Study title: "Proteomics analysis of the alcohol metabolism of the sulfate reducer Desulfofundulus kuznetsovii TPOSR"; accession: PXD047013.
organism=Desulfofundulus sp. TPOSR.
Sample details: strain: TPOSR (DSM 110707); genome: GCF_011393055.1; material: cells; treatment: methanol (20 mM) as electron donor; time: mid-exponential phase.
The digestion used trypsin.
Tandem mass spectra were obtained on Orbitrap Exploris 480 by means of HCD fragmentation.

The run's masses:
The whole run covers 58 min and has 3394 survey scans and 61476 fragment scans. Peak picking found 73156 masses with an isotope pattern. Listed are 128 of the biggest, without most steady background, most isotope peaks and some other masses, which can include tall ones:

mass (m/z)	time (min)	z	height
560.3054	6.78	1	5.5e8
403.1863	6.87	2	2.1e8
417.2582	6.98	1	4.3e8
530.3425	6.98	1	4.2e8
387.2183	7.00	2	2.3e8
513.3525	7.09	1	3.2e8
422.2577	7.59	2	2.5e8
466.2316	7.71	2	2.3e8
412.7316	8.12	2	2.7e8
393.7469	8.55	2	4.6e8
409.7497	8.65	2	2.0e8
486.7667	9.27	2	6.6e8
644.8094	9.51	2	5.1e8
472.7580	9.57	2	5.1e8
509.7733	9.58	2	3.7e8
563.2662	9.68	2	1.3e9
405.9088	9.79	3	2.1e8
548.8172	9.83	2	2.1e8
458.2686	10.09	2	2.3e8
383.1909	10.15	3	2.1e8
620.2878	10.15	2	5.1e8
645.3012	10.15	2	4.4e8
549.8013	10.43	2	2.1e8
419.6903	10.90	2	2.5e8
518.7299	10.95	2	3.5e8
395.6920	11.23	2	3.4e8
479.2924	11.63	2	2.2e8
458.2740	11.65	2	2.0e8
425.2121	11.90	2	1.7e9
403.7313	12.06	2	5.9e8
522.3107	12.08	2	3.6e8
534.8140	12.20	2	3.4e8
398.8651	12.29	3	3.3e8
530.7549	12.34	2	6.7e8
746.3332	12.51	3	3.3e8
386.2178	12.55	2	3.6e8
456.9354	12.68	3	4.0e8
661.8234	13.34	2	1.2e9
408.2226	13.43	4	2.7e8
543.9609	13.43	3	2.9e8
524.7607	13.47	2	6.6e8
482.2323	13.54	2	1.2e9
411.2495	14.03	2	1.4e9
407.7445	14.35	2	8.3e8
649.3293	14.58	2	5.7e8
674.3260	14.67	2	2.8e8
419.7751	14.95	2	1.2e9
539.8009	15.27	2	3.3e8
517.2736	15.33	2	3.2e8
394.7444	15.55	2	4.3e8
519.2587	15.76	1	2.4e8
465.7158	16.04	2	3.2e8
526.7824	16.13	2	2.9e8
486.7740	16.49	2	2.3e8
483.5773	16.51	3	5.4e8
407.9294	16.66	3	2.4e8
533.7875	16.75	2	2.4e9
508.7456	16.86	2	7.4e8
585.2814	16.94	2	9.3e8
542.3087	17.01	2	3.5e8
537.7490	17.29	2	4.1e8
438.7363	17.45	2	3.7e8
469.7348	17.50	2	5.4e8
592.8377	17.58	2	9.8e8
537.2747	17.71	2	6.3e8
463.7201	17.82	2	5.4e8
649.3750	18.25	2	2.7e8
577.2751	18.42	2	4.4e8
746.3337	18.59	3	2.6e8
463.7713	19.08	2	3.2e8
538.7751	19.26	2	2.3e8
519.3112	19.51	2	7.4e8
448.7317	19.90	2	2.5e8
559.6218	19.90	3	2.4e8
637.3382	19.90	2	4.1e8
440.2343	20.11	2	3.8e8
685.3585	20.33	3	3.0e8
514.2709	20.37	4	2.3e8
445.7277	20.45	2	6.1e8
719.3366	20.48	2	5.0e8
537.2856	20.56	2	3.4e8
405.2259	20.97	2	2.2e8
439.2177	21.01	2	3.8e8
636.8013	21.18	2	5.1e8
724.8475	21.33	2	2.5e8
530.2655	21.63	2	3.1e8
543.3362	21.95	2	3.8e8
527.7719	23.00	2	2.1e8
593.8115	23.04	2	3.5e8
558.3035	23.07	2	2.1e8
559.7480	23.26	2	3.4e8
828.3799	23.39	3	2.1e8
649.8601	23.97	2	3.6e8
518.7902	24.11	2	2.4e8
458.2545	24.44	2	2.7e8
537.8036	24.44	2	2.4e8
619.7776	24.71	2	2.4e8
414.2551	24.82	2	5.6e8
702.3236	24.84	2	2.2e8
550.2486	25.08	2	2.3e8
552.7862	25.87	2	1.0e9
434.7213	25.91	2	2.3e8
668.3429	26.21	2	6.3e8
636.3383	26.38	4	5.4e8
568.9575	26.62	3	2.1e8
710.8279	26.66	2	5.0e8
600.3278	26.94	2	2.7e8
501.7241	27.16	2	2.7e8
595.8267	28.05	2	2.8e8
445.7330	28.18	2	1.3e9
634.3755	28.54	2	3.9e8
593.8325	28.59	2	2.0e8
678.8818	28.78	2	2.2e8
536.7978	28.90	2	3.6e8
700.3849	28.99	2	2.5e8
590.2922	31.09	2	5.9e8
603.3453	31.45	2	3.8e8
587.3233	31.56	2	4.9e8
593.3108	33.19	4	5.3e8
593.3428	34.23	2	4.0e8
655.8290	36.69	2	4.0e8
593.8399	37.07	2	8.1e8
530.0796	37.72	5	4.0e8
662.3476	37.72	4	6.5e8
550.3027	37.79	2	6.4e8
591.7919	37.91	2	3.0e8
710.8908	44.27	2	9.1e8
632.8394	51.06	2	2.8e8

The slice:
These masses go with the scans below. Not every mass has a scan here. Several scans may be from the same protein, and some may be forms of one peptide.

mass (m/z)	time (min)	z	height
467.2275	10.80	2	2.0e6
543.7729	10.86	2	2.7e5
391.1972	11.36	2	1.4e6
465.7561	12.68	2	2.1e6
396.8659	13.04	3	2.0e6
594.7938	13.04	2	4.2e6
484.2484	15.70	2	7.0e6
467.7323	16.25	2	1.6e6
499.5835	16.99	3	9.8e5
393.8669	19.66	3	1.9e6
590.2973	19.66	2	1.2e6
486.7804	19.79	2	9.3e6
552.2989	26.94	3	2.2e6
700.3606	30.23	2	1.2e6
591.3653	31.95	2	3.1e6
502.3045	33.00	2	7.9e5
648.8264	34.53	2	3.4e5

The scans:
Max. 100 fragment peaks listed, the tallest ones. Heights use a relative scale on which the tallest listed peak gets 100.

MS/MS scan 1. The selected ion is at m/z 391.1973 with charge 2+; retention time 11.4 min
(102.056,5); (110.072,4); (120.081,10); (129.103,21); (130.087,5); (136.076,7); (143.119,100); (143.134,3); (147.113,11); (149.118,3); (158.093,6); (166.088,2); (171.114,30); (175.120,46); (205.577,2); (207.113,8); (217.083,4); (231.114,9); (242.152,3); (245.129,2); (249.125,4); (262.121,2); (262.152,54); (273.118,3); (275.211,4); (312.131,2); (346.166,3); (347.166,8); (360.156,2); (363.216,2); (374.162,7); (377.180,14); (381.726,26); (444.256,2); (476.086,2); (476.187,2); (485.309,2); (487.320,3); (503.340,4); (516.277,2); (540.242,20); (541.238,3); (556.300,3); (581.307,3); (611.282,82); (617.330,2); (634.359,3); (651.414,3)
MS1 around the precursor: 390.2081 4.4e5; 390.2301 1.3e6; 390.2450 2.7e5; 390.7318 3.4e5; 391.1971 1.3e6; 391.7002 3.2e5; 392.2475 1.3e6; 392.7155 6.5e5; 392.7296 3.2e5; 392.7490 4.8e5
Fragment matches: 175.12 [y1], 262.15 [y2], 377.18 [y3], 540.24 [y4], 611.28 [y5], 171.11 [b2], 242.15 [b3], 158.09 [y1-NH3], 245.13 [y2-NH3], 360.16 [y3-NH3], 143.12 [a2], 136.08 [Imm-Y]
Likeliest peptide: GIAYDSR [high, 98%]

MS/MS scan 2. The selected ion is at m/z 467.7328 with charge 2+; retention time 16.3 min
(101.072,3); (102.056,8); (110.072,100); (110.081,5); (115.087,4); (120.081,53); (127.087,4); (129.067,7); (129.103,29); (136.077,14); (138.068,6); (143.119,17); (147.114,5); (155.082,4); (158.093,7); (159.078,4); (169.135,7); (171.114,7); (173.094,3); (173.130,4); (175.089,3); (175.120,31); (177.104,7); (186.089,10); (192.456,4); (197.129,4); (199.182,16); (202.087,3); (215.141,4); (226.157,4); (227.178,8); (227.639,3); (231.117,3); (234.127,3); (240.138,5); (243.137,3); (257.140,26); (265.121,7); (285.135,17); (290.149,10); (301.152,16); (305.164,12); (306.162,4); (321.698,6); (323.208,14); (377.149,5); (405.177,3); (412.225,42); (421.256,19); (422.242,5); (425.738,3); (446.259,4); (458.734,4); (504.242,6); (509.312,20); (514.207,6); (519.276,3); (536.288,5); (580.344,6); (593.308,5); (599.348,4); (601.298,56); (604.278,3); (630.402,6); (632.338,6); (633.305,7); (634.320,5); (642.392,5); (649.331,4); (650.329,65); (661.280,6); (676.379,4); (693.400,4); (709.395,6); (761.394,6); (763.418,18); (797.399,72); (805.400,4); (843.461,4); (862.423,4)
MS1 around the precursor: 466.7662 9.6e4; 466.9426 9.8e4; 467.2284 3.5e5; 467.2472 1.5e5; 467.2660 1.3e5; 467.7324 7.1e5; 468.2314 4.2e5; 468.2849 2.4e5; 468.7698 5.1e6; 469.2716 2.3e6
Fragment matches: 175.12 [y1], 421.26 [y3], 536.29 [y4], 650.33 [y5], 797.40 [y6], 285.14 [b2], 514.21 [b4], 661.28 [b5], 158.09 [y1-NH3], 633.31 [y5-NH3], 257.14 [a2], 458.73 [precursor-H2O(2+)], 377.15 [int. FND], 110.07 [Imm-H], 120.08 [Imm-F]
Likeliest peptide: HFNDFVR [high, 99%]

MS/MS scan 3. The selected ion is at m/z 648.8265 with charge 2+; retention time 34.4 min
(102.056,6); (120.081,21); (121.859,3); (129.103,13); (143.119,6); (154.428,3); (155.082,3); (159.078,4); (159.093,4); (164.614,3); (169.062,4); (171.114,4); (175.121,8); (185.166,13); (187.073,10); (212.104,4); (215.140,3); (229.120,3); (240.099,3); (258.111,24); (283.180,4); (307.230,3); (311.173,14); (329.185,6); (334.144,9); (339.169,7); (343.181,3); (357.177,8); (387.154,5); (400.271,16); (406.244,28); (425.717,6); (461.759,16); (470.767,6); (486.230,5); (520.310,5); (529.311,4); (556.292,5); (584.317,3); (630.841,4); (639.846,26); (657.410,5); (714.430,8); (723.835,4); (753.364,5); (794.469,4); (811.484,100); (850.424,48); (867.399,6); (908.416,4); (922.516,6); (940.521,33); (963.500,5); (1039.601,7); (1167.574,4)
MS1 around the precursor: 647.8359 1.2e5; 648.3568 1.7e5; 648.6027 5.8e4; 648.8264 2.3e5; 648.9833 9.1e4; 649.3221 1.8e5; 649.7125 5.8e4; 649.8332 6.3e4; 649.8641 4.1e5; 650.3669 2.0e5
Fragment matches: 175.12 [y1], 753.36 [y6], 850.42 [y7], 425.72 [y7(2+)], 963.50 [y8], 1167.57 [y10], 187.07 [b2], 334.14 [b3], 169.06 [b2-H2O], 102.06 [a1], 159.08 [a2], 120.08 [Imm-F]
Likeliest peptide: EGFLPGYNFPR [high, 99%]

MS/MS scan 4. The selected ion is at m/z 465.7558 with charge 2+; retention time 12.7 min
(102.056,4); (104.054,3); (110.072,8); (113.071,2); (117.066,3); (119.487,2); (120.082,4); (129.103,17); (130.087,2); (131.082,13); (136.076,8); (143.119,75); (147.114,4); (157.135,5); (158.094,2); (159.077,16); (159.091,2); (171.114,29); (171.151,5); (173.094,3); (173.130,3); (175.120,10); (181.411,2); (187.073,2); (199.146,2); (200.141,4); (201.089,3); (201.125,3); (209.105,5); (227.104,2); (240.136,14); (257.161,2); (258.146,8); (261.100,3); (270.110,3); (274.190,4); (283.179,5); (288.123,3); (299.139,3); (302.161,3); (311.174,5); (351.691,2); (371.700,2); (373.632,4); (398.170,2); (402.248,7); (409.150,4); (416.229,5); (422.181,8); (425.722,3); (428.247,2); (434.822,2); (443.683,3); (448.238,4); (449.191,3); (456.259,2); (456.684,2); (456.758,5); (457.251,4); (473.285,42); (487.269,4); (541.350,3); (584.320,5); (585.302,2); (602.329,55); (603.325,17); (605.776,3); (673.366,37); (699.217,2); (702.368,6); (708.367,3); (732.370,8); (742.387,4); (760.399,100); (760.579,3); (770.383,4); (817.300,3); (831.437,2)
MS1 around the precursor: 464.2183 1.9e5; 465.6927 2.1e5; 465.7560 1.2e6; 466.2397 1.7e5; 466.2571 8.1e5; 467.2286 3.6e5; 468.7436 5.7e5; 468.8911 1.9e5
Fragment matches: 175.12 [y1], 274.19 [y2], 402.25 [y3], 473.29 [y4], 602.33 [y5], 673.37 [y6], 760.40 [y7], 171.11 [b2], 258.15 [b3], 158.09 [y1-NH3], 257.16 [y2-NH3], 456.26 [y4-NH3], 584.32 [y5-H2O], 585.30 [y5-NH3], 742.39 [y7-H2O], 371.70 [y7-H2O(2+)], 240.14 [b3-H2O], 311.17 [b4-H2O], 143.12 [a2], 131.08 [int. SA-CO], 159.08 [int. SA], 173.09 [int. AE-CO], 173.13 [int. LS-CO], 201.09 [int. AE], 201.13 [int. LS], 270.11 [int. SAE-H2O], 288.12 [int. SAE], 102.06 [Imm-E]
Likeliest peptide: GLSAEAQVR [high, 99%]

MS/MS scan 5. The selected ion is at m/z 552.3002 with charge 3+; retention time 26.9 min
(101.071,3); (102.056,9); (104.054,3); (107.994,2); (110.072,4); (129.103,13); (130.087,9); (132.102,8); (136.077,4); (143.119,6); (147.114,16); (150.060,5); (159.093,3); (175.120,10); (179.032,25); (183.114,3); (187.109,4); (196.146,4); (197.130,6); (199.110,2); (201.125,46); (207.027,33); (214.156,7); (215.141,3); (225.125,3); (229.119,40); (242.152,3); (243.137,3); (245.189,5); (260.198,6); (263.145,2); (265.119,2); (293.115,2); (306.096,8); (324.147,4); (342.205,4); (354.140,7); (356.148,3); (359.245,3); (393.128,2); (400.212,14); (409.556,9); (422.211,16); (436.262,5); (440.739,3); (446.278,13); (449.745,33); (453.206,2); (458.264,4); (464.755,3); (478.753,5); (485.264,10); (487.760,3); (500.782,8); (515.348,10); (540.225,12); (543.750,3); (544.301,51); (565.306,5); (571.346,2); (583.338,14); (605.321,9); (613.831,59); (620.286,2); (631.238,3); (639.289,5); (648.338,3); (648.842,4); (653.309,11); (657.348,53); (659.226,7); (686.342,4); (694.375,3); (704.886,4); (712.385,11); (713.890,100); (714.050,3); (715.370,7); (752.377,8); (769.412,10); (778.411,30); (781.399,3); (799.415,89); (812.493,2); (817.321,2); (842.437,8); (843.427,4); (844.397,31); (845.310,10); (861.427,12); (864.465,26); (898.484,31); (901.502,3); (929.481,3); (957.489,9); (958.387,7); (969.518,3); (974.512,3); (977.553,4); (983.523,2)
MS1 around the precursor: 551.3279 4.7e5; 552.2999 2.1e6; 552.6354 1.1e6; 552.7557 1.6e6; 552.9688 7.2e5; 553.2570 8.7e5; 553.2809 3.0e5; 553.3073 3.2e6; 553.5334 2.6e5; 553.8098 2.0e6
Fragment matches: 175.12 [y1], 359.25 [y3], 515.35 [y4], 436.26 [y7(2+)], 500.78 [y8(2+)], 565.31 [y9(2+)], 613.83 [y10(2+)], 657.35 [y11(2+)], 713.89 [y12(2+)], 778.41 [y13(2+)], 229.12 [b2], 342.21 [b3], 983.52 [y8-NH3], 605.32 [y10-NH3(2+)], 648.34 [y11-H2O(2+)], 704.89 [y12-H2O(2+)], 769.41 [y13-H2O(2+)], 201.13 [a2], 356.15 [int. PEE], 101.07 [Imm-Q], 102.06 [Imm-E], 648.84 [y11-H2O(2+) isotope]
Likeliest peptide: VELSPEEIQDRLAR [high, 99%]

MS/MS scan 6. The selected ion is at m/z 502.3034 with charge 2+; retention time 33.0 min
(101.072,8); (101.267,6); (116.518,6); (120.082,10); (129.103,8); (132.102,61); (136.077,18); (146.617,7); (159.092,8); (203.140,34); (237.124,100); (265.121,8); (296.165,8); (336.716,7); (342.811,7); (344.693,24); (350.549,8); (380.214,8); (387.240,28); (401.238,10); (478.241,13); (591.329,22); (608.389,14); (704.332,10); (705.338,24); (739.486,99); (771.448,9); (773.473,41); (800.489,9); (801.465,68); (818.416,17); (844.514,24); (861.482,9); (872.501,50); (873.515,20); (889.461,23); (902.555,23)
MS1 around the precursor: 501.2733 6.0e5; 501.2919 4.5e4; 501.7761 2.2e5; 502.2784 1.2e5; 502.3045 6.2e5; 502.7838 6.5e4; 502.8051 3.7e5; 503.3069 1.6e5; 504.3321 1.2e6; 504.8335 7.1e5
Fragment matches: 132.10 [y1], 203.14 [y2], 739.49 [y7], 902.56 [y8], 265.12 [b2], 478.24 [b4], 591.33 [b5], 296.17 [b5(2+)], 344.69 [b6(2+)], 801.47 [b7], 401.24 [b7(2+)], 872.50 [b8], 237.12 [a2], 773.47 [a7], 136.08 [Imm-Y]
Likeliest peptide: TYGRLPLAL [high, 99%]

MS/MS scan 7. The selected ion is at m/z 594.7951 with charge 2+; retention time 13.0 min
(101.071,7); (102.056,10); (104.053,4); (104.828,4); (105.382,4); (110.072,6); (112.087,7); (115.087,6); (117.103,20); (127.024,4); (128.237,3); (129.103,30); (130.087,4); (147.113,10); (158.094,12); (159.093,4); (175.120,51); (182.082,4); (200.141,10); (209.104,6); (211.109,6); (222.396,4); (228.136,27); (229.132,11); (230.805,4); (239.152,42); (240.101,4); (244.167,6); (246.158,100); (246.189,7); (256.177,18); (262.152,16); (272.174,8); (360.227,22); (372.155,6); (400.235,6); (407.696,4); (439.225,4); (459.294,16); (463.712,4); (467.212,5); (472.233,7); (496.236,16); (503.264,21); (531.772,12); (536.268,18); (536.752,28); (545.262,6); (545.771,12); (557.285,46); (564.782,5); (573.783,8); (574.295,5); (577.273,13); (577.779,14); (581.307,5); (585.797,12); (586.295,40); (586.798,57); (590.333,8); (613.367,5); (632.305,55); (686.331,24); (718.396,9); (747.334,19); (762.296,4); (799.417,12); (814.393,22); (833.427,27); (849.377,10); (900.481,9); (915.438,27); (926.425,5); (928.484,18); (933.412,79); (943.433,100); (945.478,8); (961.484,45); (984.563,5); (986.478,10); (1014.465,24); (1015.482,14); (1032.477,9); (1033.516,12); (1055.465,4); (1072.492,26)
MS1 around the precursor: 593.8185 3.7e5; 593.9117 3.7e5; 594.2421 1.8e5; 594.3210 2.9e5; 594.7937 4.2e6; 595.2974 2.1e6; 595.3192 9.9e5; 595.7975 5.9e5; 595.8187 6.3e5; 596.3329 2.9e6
Fragment matches: 175.12 [y1], 246.16 [y2], 632.31 [y5], 747.33 [y6], 1032.48 [y8], 557.29 [b4], 814.39 [b6], 407.70 [b6(2+)], 943.43 [b7], 1014.47 [b8], 158.09 [y1-NH3], 229.13 [y2-NH3], 463.71 [b7-NH3(2+)], 915.44 [a7], 986.48 [a8], 585.80 [precursor-H2O(2+)], 101.07 [Imm-Q], 102.06 [Imm-E], 112.09 [Imm-R-NH3]
Likeliest peptide: RREDQEEAR [fairly high, 95%]

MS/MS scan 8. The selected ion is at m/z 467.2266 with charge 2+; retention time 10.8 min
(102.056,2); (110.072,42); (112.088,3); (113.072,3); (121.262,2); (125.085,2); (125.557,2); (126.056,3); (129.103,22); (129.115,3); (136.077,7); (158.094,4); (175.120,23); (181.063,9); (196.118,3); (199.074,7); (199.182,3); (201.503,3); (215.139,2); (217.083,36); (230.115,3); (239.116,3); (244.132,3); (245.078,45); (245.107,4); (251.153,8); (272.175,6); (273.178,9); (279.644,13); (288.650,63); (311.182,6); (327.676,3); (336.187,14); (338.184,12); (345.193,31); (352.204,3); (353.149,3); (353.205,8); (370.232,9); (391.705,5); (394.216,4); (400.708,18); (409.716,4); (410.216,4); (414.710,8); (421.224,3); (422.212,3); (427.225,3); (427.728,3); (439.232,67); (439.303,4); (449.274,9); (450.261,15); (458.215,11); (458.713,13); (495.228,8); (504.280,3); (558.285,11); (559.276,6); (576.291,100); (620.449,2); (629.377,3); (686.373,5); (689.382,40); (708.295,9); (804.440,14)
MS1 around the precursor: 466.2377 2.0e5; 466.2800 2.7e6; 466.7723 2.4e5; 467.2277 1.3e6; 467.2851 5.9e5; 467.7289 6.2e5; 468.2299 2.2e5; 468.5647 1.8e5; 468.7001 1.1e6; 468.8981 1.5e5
Fragment matches: 175.12 [y1], 338.18 [y2], 439.23 [y3], 576.29 [y4], 288.65 [y4(2+)], 689.38 [y5], 345.19 [y5(2+)], 409.72 [y6(2+)], 245.08 [b2], 495.23 [b4], 158.09 [y1-NH3], 421.22 [y3-H2O], 558.29 [y4-H2O], 279.64 [y4-H2O(2+)], 336.19 [y5-H2O(2+)], 400.71 [y6-H2O(2+)], 217.08 [a2], 458.71 [precursor-NH3(2+)], 239.12 [int. HT], 251.15 [int. LH], 102.06 [Imm-E], 110.07 [Imm-H], 112.09 [Imm-R-NH3], 129.12 [Imm-R], 136.08 [Imm-Y], 410.22 [y6(2+) isotope]
Likeliest peptide: DELHTYR [high, 99%]

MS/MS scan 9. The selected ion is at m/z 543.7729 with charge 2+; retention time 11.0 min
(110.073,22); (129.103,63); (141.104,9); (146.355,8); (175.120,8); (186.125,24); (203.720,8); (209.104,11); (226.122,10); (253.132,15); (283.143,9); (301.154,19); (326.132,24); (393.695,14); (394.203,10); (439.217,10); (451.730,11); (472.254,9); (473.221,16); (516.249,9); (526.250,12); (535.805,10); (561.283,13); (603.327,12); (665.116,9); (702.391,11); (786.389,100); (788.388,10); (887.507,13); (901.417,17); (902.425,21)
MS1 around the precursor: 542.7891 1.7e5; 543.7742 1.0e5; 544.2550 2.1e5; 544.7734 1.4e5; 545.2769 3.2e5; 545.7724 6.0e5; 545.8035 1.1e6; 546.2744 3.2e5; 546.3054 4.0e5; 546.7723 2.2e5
Fragment matches: 175.12 [y1], 561.28 [y4], 786.39 [y6], 393.70 [y6(2+)], 901.42 [y7], 186.13 [b2], 301.15 [b3], 283.14 [b3-H2O]
Likeliest peptide: GKDPQWEAR [medium, 70%]

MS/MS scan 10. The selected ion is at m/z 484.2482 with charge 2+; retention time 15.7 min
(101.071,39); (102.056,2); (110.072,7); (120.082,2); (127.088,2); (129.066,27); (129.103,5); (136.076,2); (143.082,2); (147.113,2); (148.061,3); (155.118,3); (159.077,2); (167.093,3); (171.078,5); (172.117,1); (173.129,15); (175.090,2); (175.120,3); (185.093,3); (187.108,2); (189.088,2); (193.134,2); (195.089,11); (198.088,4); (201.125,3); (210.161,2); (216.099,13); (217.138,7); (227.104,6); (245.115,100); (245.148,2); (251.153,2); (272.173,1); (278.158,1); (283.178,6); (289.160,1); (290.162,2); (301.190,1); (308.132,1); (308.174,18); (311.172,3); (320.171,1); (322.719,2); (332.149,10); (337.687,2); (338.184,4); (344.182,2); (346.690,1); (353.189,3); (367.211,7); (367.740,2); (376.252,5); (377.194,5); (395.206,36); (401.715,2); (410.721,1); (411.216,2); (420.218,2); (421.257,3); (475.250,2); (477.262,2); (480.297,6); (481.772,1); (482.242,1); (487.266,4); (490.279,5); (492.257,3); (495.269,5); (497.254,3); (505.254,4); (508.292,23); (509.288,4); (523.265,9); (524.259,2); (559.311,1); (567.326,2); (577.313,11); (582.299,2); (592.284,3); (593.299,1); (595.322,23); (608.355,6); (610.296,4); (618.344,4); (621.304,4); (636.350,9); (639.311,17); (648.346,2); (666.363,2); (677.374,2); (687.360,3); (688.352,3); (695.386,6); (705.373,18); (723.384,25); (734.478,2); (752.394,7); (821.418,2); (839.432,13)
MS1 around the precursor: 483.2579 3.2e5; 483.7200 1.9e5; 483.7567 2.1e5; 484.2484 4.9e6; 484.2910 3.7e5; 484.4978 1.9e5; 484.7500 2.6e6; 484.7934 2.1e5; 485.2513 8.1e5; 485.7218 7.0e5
Fragment matches: 148.06 [y1], 245.12 [y2], 332.15 [y3], 639.31 [y6], 752.39 [y7], 839.43 [y8], 420.22 [y8(2+)], 129.07 [b2], 216.10 [b3], 523.27 [b6], 636.35 [b7], 723.38 [b8], 410.72 [b9(2+)], 227.10 [y2-H2O], 621.30 [y6-H2O], 821.42 [y8-H2O], 411.22 [y8-H2O(2+)], 198.09 [b3-H2O], 311.17 [b4-H2O], 505.25 [b6-H2O], 618.34 [b7-H2O], 705.37 [b8-H2O], 353.19 [b8-H2O(2+)], 401.72 [b9-H2O(2+)], 101.07 [a2], 495.27 [a6], 608.36 [a7], 695.39 [a8], 159.08 [int. AS], 167.09 [int. GH-CO], 173.13 [int. SI-CO], 185.09 [int. SP], 195.09 [int. GH], 201.13 [int. SI], 251.15 [int. HI], 308.17 [int. IGH], 320.17 [int. HIS-H2O], 338.18 [int. HIS], 395.21 [int. SIGH], 421.26 [int. IGHI], 102.06 [Imm-E], 110.07 [Imm-H]
Likeliest peptide: GASIGHISPE [high, 99%]

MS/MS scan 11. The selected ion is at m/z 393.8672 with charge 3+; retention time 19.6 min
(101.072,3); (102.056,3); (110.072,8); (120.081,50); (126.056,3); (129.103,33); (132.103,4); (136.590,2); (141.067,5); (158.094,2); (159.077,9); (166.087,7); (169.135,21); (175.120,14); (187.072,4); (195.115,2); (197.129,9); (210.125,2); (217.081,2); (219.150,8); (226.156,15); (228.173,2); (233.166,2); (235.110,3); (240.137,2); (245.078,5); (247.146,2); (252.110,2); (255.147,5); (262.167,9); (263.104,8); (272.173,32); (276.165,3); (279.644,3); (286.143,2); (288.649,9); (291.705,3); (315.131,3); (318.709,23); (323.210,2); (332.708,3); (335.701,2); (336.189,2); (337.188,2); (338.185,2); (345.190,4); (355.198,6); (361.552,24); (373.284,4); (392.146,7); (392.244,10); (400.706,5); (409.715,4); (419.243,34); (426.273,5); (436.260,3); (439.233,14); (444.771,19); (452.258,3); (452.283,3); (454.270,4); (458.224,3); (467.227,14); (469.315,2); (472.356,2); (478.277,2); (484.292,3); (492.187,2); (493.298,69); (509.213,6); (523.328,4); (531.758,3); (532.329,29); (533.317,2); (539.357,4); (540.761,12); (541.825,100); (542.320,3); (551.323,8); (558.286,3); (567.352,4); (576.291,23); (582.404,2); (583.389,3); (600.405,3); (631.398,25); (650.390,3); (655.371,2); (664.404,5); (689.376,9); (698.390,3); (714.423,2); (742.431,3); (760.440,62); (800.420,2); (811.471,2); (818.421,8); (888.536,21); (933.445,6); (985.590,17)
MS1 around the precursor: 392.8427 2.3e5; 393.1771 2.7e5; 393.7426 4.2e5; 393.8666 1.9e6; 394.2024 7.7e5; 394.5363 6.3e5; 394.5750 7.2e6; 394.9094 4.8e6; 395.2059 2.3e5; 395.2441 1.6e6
Compared with scan 8, the neutral mass is about 246.14 Da heavier. Shared peaks include that scan's y1, y2, y3, y4, y4(2+), y5, y5(2+) and y6(2+).
Fragment matches: 175.12 [y1], 338.19 [y2], 439.23 [y3], 576.29 [y4], 288.65 [y4(2+)], 689.38 [y5], 345.19 [y5(2+)], 818.42 [y6], 409.72 [y6(2+)], 933.45 [y7], 467.23 [y7(2+)], 540.76 [y8(2+)], 247.15 [b2], 158.09 [y1-NH3], 558.29 [y4-H2O], 279.64 [y4-H2O(2+)], 336.19 [y5-H2O(2+)], 400.71 [y6-H2O(2+)], 458.22 [y7-H2O(2+)], 531.76 [y8-H2O(2+)], 219.15 [a2], 392.15 [int. FDE], 102.06 [Imm-E], 110.07 [Imm-H], 120.08 [Imm-F]
Likeliest peptide: VFDELHTYR [high, 99%]

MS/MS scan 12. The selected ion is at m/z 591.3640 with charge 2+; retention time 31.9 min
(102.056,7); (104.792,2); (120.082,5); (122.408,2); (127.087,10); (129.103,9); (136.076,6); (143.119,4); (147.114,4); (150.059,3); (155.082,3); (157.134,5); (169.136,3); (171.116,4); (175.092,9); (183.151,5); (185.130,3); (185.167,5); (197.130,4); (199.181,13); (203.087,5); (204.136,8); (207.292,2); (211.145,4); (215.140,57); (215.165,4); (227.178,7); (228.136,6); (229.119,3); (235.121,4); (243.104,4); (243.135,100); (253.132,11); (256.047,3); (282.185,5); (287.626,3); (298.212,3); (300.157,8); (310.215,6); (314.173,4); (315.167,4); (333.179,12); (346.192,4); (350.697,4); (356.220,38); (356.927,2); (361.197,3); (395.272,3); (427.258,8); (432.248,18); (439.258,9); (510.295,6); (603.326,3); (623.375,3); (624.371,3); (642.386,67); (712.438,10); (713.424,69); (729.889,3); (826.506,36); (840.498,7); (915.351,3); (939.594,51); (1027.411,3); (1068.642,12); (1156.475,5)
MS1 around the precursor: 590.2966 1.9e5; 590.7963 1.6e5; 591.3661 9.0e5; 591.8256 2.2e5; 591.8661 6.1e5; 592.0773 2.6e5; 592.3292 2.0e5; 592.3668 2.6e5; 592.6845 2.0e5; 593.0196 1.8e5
Fragment matches: 147.11 [y1], 204.14 [y2], 333.18 [y3], 432.25 [y4], 642.39 [y6], 713.42 [y7], 826.51 [y8], 939.59 [y9], 1068.64 [y10], 243.14 [b2], 356.22 [b3], 129.10 [y1-H2O], 315.17 [y3-H2O], 624.37 [y6-H2O], 215.14 [a2], 157.13 [int. IA-CO], 183.15 [int. PI-CO], 185.13 [int. IA], 199.18 [int. LI-CO], 211.15 [int. PI], 227.18 [int. LI], 229.12 [int. VE], 282.19 [int. IAP], 298.21 [int. LIA], 310.22 [int. PIV], 427.26 [int. ELIA], 439.26 [int. PIVE], 102.06 [Imm-E]
Likeliest peptide: IELIAPIVEGK [high, 99%]

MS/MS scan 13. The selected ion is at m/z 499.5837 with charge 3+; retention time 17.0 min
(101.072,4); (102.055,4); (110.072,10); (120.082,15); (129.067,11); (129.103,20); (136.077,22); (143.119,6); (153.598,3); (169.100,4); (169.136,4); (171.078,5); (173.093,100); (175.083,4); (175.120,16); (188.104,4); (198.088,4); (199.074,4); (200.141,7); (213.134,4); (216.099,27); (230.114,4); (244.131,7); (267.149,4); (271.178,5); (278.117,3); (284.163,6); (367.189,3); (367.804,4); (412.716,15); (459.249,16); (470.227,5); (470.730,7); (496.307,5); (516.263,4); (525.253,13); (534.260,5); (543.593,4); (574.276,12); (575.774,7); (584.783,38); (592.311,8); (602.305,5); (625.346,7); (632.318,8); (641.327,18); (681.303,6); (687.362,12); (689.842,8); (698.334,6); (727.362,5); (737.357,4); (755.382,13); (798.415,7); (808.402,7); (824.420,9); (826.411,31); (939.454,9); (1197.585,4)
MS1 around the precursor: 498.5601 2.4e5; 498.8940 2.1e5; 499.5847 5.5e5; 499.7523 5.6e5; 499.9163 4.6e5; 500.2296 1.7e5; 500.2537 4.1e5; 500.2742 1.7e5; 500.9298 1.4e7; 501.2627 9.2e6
Fragment matches: 175.12 [y1], 459.25 [y3], 574.28 [y4], 687.36 [y5], 824.42 [y6], 412.72 [y6(2+)], 939.45 [y7], 470.23 [y7(2+)], 534.26 [y8(2+)], 584.78 [y9(2+)], 641.33 [y10(2+)], 216.10 [b2], 525.25 [y8-H2O(2+)], 575.77 [y9-H2O(2+)], 632.32 [y10-H2O(2+)], 198.09 [b2-H2O], 199.07 [b2-NH3], 188.10 [a2], 230.11 [int. TQ], 101.07 [Imm-Q], 110.07 [Imm-H], 120.08 [Imm-F]
Likeliest peptide: TNITQDHLDFHR [high, 99%]

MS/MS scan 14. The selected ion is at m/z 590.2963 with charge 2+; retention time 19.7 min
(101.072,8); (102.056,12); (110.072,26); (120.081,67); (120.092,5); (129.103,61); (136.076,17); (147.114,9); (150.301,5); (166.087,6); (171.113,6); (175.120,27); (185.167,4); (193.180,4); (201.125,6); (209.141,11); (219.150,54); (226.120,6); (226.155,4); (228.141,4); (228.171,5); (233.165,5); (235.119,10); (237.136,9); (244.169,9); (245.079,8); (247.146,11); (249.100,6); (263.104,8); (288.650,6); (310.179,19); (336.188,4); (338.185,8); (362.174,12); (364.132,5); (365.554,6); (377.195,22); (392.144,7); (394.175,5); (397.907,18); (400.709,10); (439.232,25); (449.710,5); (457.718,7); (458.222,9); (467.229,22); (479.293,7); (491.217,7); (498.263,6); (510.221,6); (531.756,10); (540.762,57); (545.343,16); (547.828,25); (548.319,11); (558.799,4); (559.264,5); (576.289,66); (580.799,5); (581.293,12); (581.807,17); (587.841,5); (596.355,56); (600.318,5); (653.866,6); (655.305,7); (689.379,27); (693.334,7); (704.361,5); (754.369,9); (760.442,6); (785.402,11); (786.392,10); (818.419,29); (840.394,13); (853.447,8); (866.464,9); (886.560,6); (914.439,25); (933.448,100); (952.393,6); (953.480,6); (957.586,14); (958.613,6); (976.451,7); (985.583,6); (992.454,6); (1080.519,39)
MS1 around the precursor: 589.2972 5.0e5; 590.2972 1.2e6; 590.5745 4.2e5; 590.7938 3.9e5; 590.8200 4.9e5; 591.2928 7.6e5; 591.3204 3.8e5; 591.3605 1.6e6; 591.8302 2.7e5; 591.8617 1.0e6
The same neutral mass as scan 11, at another charge and at about the same time. The peaks in common include that scan's y3, y4, y4(2+), y5, y6, y7, y7(2+) and y8(2+).
Fragment matches: 175.12 [y1], 338.19 [y2], 439.23 [y3], 576.29 [y4], 288.65 [y4(2+)], 689.38 [y5], 818.42 [y6], 933.45 [y7], 467.23 [y7(2+)], 1080.52 [y8], 540.76 [y8(2+)], 247.15 [b2], 362.17 [b3], 491.22 [b4], 559.26 [y4-NH3], 336.19 [y5-H2O(2+)], 400.71 [y6-H2O(2+)], 458.22 [y7-H2O(2+)], 531.76 [y8-H2O(2+)], 219.15 [a2], 581.29 [precursor-H2O(2+)], 245.08 [int. DE], 263.10 [int. FD], 102.06 [Imm-E], 110.07 [Imm-H], 120.08 [Imm-F], 136.08 [Imm-Y]
Likeliest peptide: VFDELHTYR [high, 99%]

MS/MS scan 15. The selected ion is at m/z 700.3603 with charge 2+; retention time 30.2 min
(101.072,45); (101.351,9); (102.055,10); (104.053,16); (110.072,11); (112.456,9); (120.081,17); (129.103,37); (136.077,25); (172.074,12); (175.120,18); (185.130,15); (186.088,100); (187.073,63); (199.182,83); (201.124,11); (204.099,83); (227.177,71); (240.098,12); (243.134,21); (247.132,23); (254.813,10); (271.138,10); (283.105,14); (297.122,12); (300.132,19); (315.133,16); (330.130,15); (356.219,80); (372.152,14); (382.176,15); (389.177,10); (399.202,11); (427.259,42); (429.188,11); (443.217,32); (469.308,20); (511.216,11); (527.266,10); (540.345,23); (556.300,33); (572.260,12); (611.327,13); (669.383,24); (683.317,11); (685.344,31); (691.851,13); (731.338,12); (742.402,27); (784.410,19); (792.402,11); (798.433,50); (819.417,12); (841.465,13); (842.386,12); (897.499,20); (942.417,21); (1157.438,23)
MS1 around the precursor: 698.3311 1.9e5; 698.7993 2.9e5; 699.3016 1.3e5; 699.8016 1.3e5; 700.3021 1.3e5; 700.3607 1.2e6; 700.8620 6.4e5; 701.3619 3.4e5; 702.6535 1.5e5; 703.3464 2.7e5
Fragment matches: 204.10 [y2], 389.18 [y4], 731.34 [y7], 227.18 [b2], 356.22 [b3], 469.31 [b4], 540.35 [b5], 669.38 [b6], 798.43 [b7], 897.50 [b8], 186.09 [y2-H2O], 187.07 [y2-NH3], 315.13 [y3-NH3], 372.15 [y4-NH3], 842.39 [y8-H2O], 199.18 [a2], 691.85 [precursor-NH3(2+)], 172.07 [int. NG], 185.13 [int. LA], 243.13 [int. LE], 300.13 [int. NGQ], 330.13 [int. AEE], 399.20 [int. VNGQ], 427.26 [int. LELA], 443.22 [int. ELAE], 101.07 [Imm-Q], 102.06 [Imm-E]
Likeliest peptide: ILELAEEVNGQQG [high, 99%]

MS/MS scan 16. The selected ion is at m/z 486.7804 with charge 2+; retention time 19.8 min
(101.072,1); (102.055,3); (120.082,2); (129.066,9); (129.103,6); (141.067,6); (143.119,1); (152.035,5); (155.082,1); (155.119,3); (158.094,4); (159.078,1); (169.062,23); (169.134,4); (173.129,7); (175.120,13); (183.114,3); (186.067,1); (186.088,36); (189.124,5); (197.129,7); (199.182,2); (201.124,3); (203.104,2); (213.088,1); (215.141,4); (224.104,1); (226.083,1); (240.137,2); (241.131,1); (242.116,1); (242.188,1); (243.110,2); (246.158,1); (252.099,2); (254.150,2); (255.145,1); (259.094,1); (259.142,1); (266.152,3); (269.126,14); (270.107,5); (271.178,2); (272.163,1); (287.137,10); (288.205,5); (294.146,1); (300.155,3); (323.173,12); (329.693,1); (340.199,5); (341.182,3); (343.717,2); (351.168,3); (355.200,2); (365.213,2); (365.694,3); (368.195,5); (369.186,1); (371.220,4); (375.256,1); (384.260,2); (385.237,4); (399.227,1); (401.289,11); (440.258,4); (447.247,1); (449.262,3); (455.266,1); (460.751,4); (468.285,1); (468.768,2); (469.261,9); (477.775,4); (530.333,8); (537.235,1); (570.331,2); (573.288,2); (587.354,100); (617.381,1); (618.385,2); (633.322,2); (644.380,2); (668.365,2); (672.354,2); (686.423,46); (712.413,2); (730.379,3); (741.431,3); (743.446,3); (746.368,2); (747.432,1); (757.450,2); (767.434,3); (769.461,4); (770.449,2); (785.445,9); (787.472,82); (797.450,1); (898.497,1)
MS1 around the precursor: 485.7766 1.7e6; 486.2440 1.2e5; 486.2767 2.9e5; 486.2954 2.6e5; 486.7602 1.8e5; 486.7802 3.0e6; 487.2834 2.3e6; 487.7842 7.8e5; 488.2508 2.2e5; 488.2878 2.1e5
Fragment matches: 175.12 [y1], 288.21 [y2], 401.29 [y3], 530.33 [y4], 587.35 [y5], 686.42 [y6], 343.72 [y6(2+)], 787.47 [y7], 186.09 [b2], 287.14 [b3], 271.18 [y2-NH3], 384.26 [y3-NH3], 570.33 [y5-NH3], 769.46 [y7-H2O], 770.45 [y7-NH3], 385.24 [y7-H2O(2+)], 898.50 [y8-NH3], 449.26 [y8-H2O(2+)], 169.06 [b2-NH3], 269.13 [b3-H2O], 270.11 [b3-NH3], 368.20 [b4-H2O], 158.09 [a2], 259.14 [a3], 477.78 [precursor-H2O(2+)], 173.13 [int. TV-CO], 183.11 [int. TV-H2O], 201.12 [int. TV], 300.16 [int. GEL], 399.23 [int. VGEL], 101.07 [Imm-Q], 102.06 [Imm-E]
Likeliest peptide: GQTVGELIR [high, 99%]

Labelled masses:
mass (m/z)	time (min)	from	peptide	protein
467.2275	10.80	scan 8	DELHTYR	DEAD/DEAH box helicase (A0A6N7INE7)
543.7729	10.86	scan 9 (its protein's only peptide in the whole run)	GKDPQWEAR (uncertain)	LysM repeat-containing protein (A0A1M6J6S2), if the peptide is right (rests on one peptide)
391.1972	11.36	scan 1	GIAYDSR	murE
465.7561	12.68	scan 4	GLSAEAQVR	murE
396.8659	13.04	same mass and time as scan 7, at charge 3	RREDQEEAR	DEAD/DEAH box helicase (A0A6N7INE7)
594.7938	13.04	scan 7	RREDQEEAR	DEAD/DEAH box helicase (A0A6N7INE7)
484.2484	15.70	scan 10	GASIGHISPE	ilvD
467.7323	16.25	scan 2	HFNDFVR	DEAD/DEAH box helicase (A0A6N7INE7)
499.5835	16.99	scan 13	TNITQDHLDFHR	murE
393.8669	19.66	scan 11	VFDELHTYR	DEAD/DEAH box helicase (A0A6N7INE7)
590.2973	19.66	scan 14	VFDELHTYR	DEAD/DEAH box helicase (A0A6N7INE7)
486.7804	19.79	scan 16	GQTVGELIR	ilvD
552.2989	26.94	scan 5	VELSPEEIQDRLAR	ilvD
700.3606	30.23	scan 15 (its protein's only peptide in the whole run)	ILELAEEVNGQQG	Uncharacterized protein (A0A1M6MPC6) (rests on one peptide)
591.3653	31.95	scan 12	IELIAPIVEGK	Cobalt-precorrin 3 C17-methyltransferase (A0A1M6DKQ3)
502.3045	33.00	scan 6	TYGRLPLAL	argD
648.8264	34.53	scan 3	EGFLPGYNFPR	DEAD/DEAH box helicase (A0A6N7INE7)

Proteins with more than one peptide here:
- Scans 1, 4 and 13: 3 peptides of UDP-N-acetylmuramoyl-L-alanyl-D-glutamate--2,6-diaminopimelate ligase (murE, A0A1M6CC27, Desulfofundulus thermosubterraneus). These scans cover residues 24-30, 198-209 and 258-266 of its 493 residues.
- Scans 2, 3, 7, 8, 11 and 14: 5 peptides of DEAD/DEAH box helicase (GFC01_00860, A0A6N7INE7, Desulfofundulus thermobenzoicus). These scans cover residues 207-215, 610-616, 1142-1150 and 1184-1194 of its 1671 residues.
- Scans 5, 10 and 16: 3 peptides of Dihydroxy-acid dehydratase (ilvD, A0A1M6E5L9, Desulfofundulus thermosubterraneus). These scans cover residues 342-350, 473-482 and 509-522 of its 552 residues.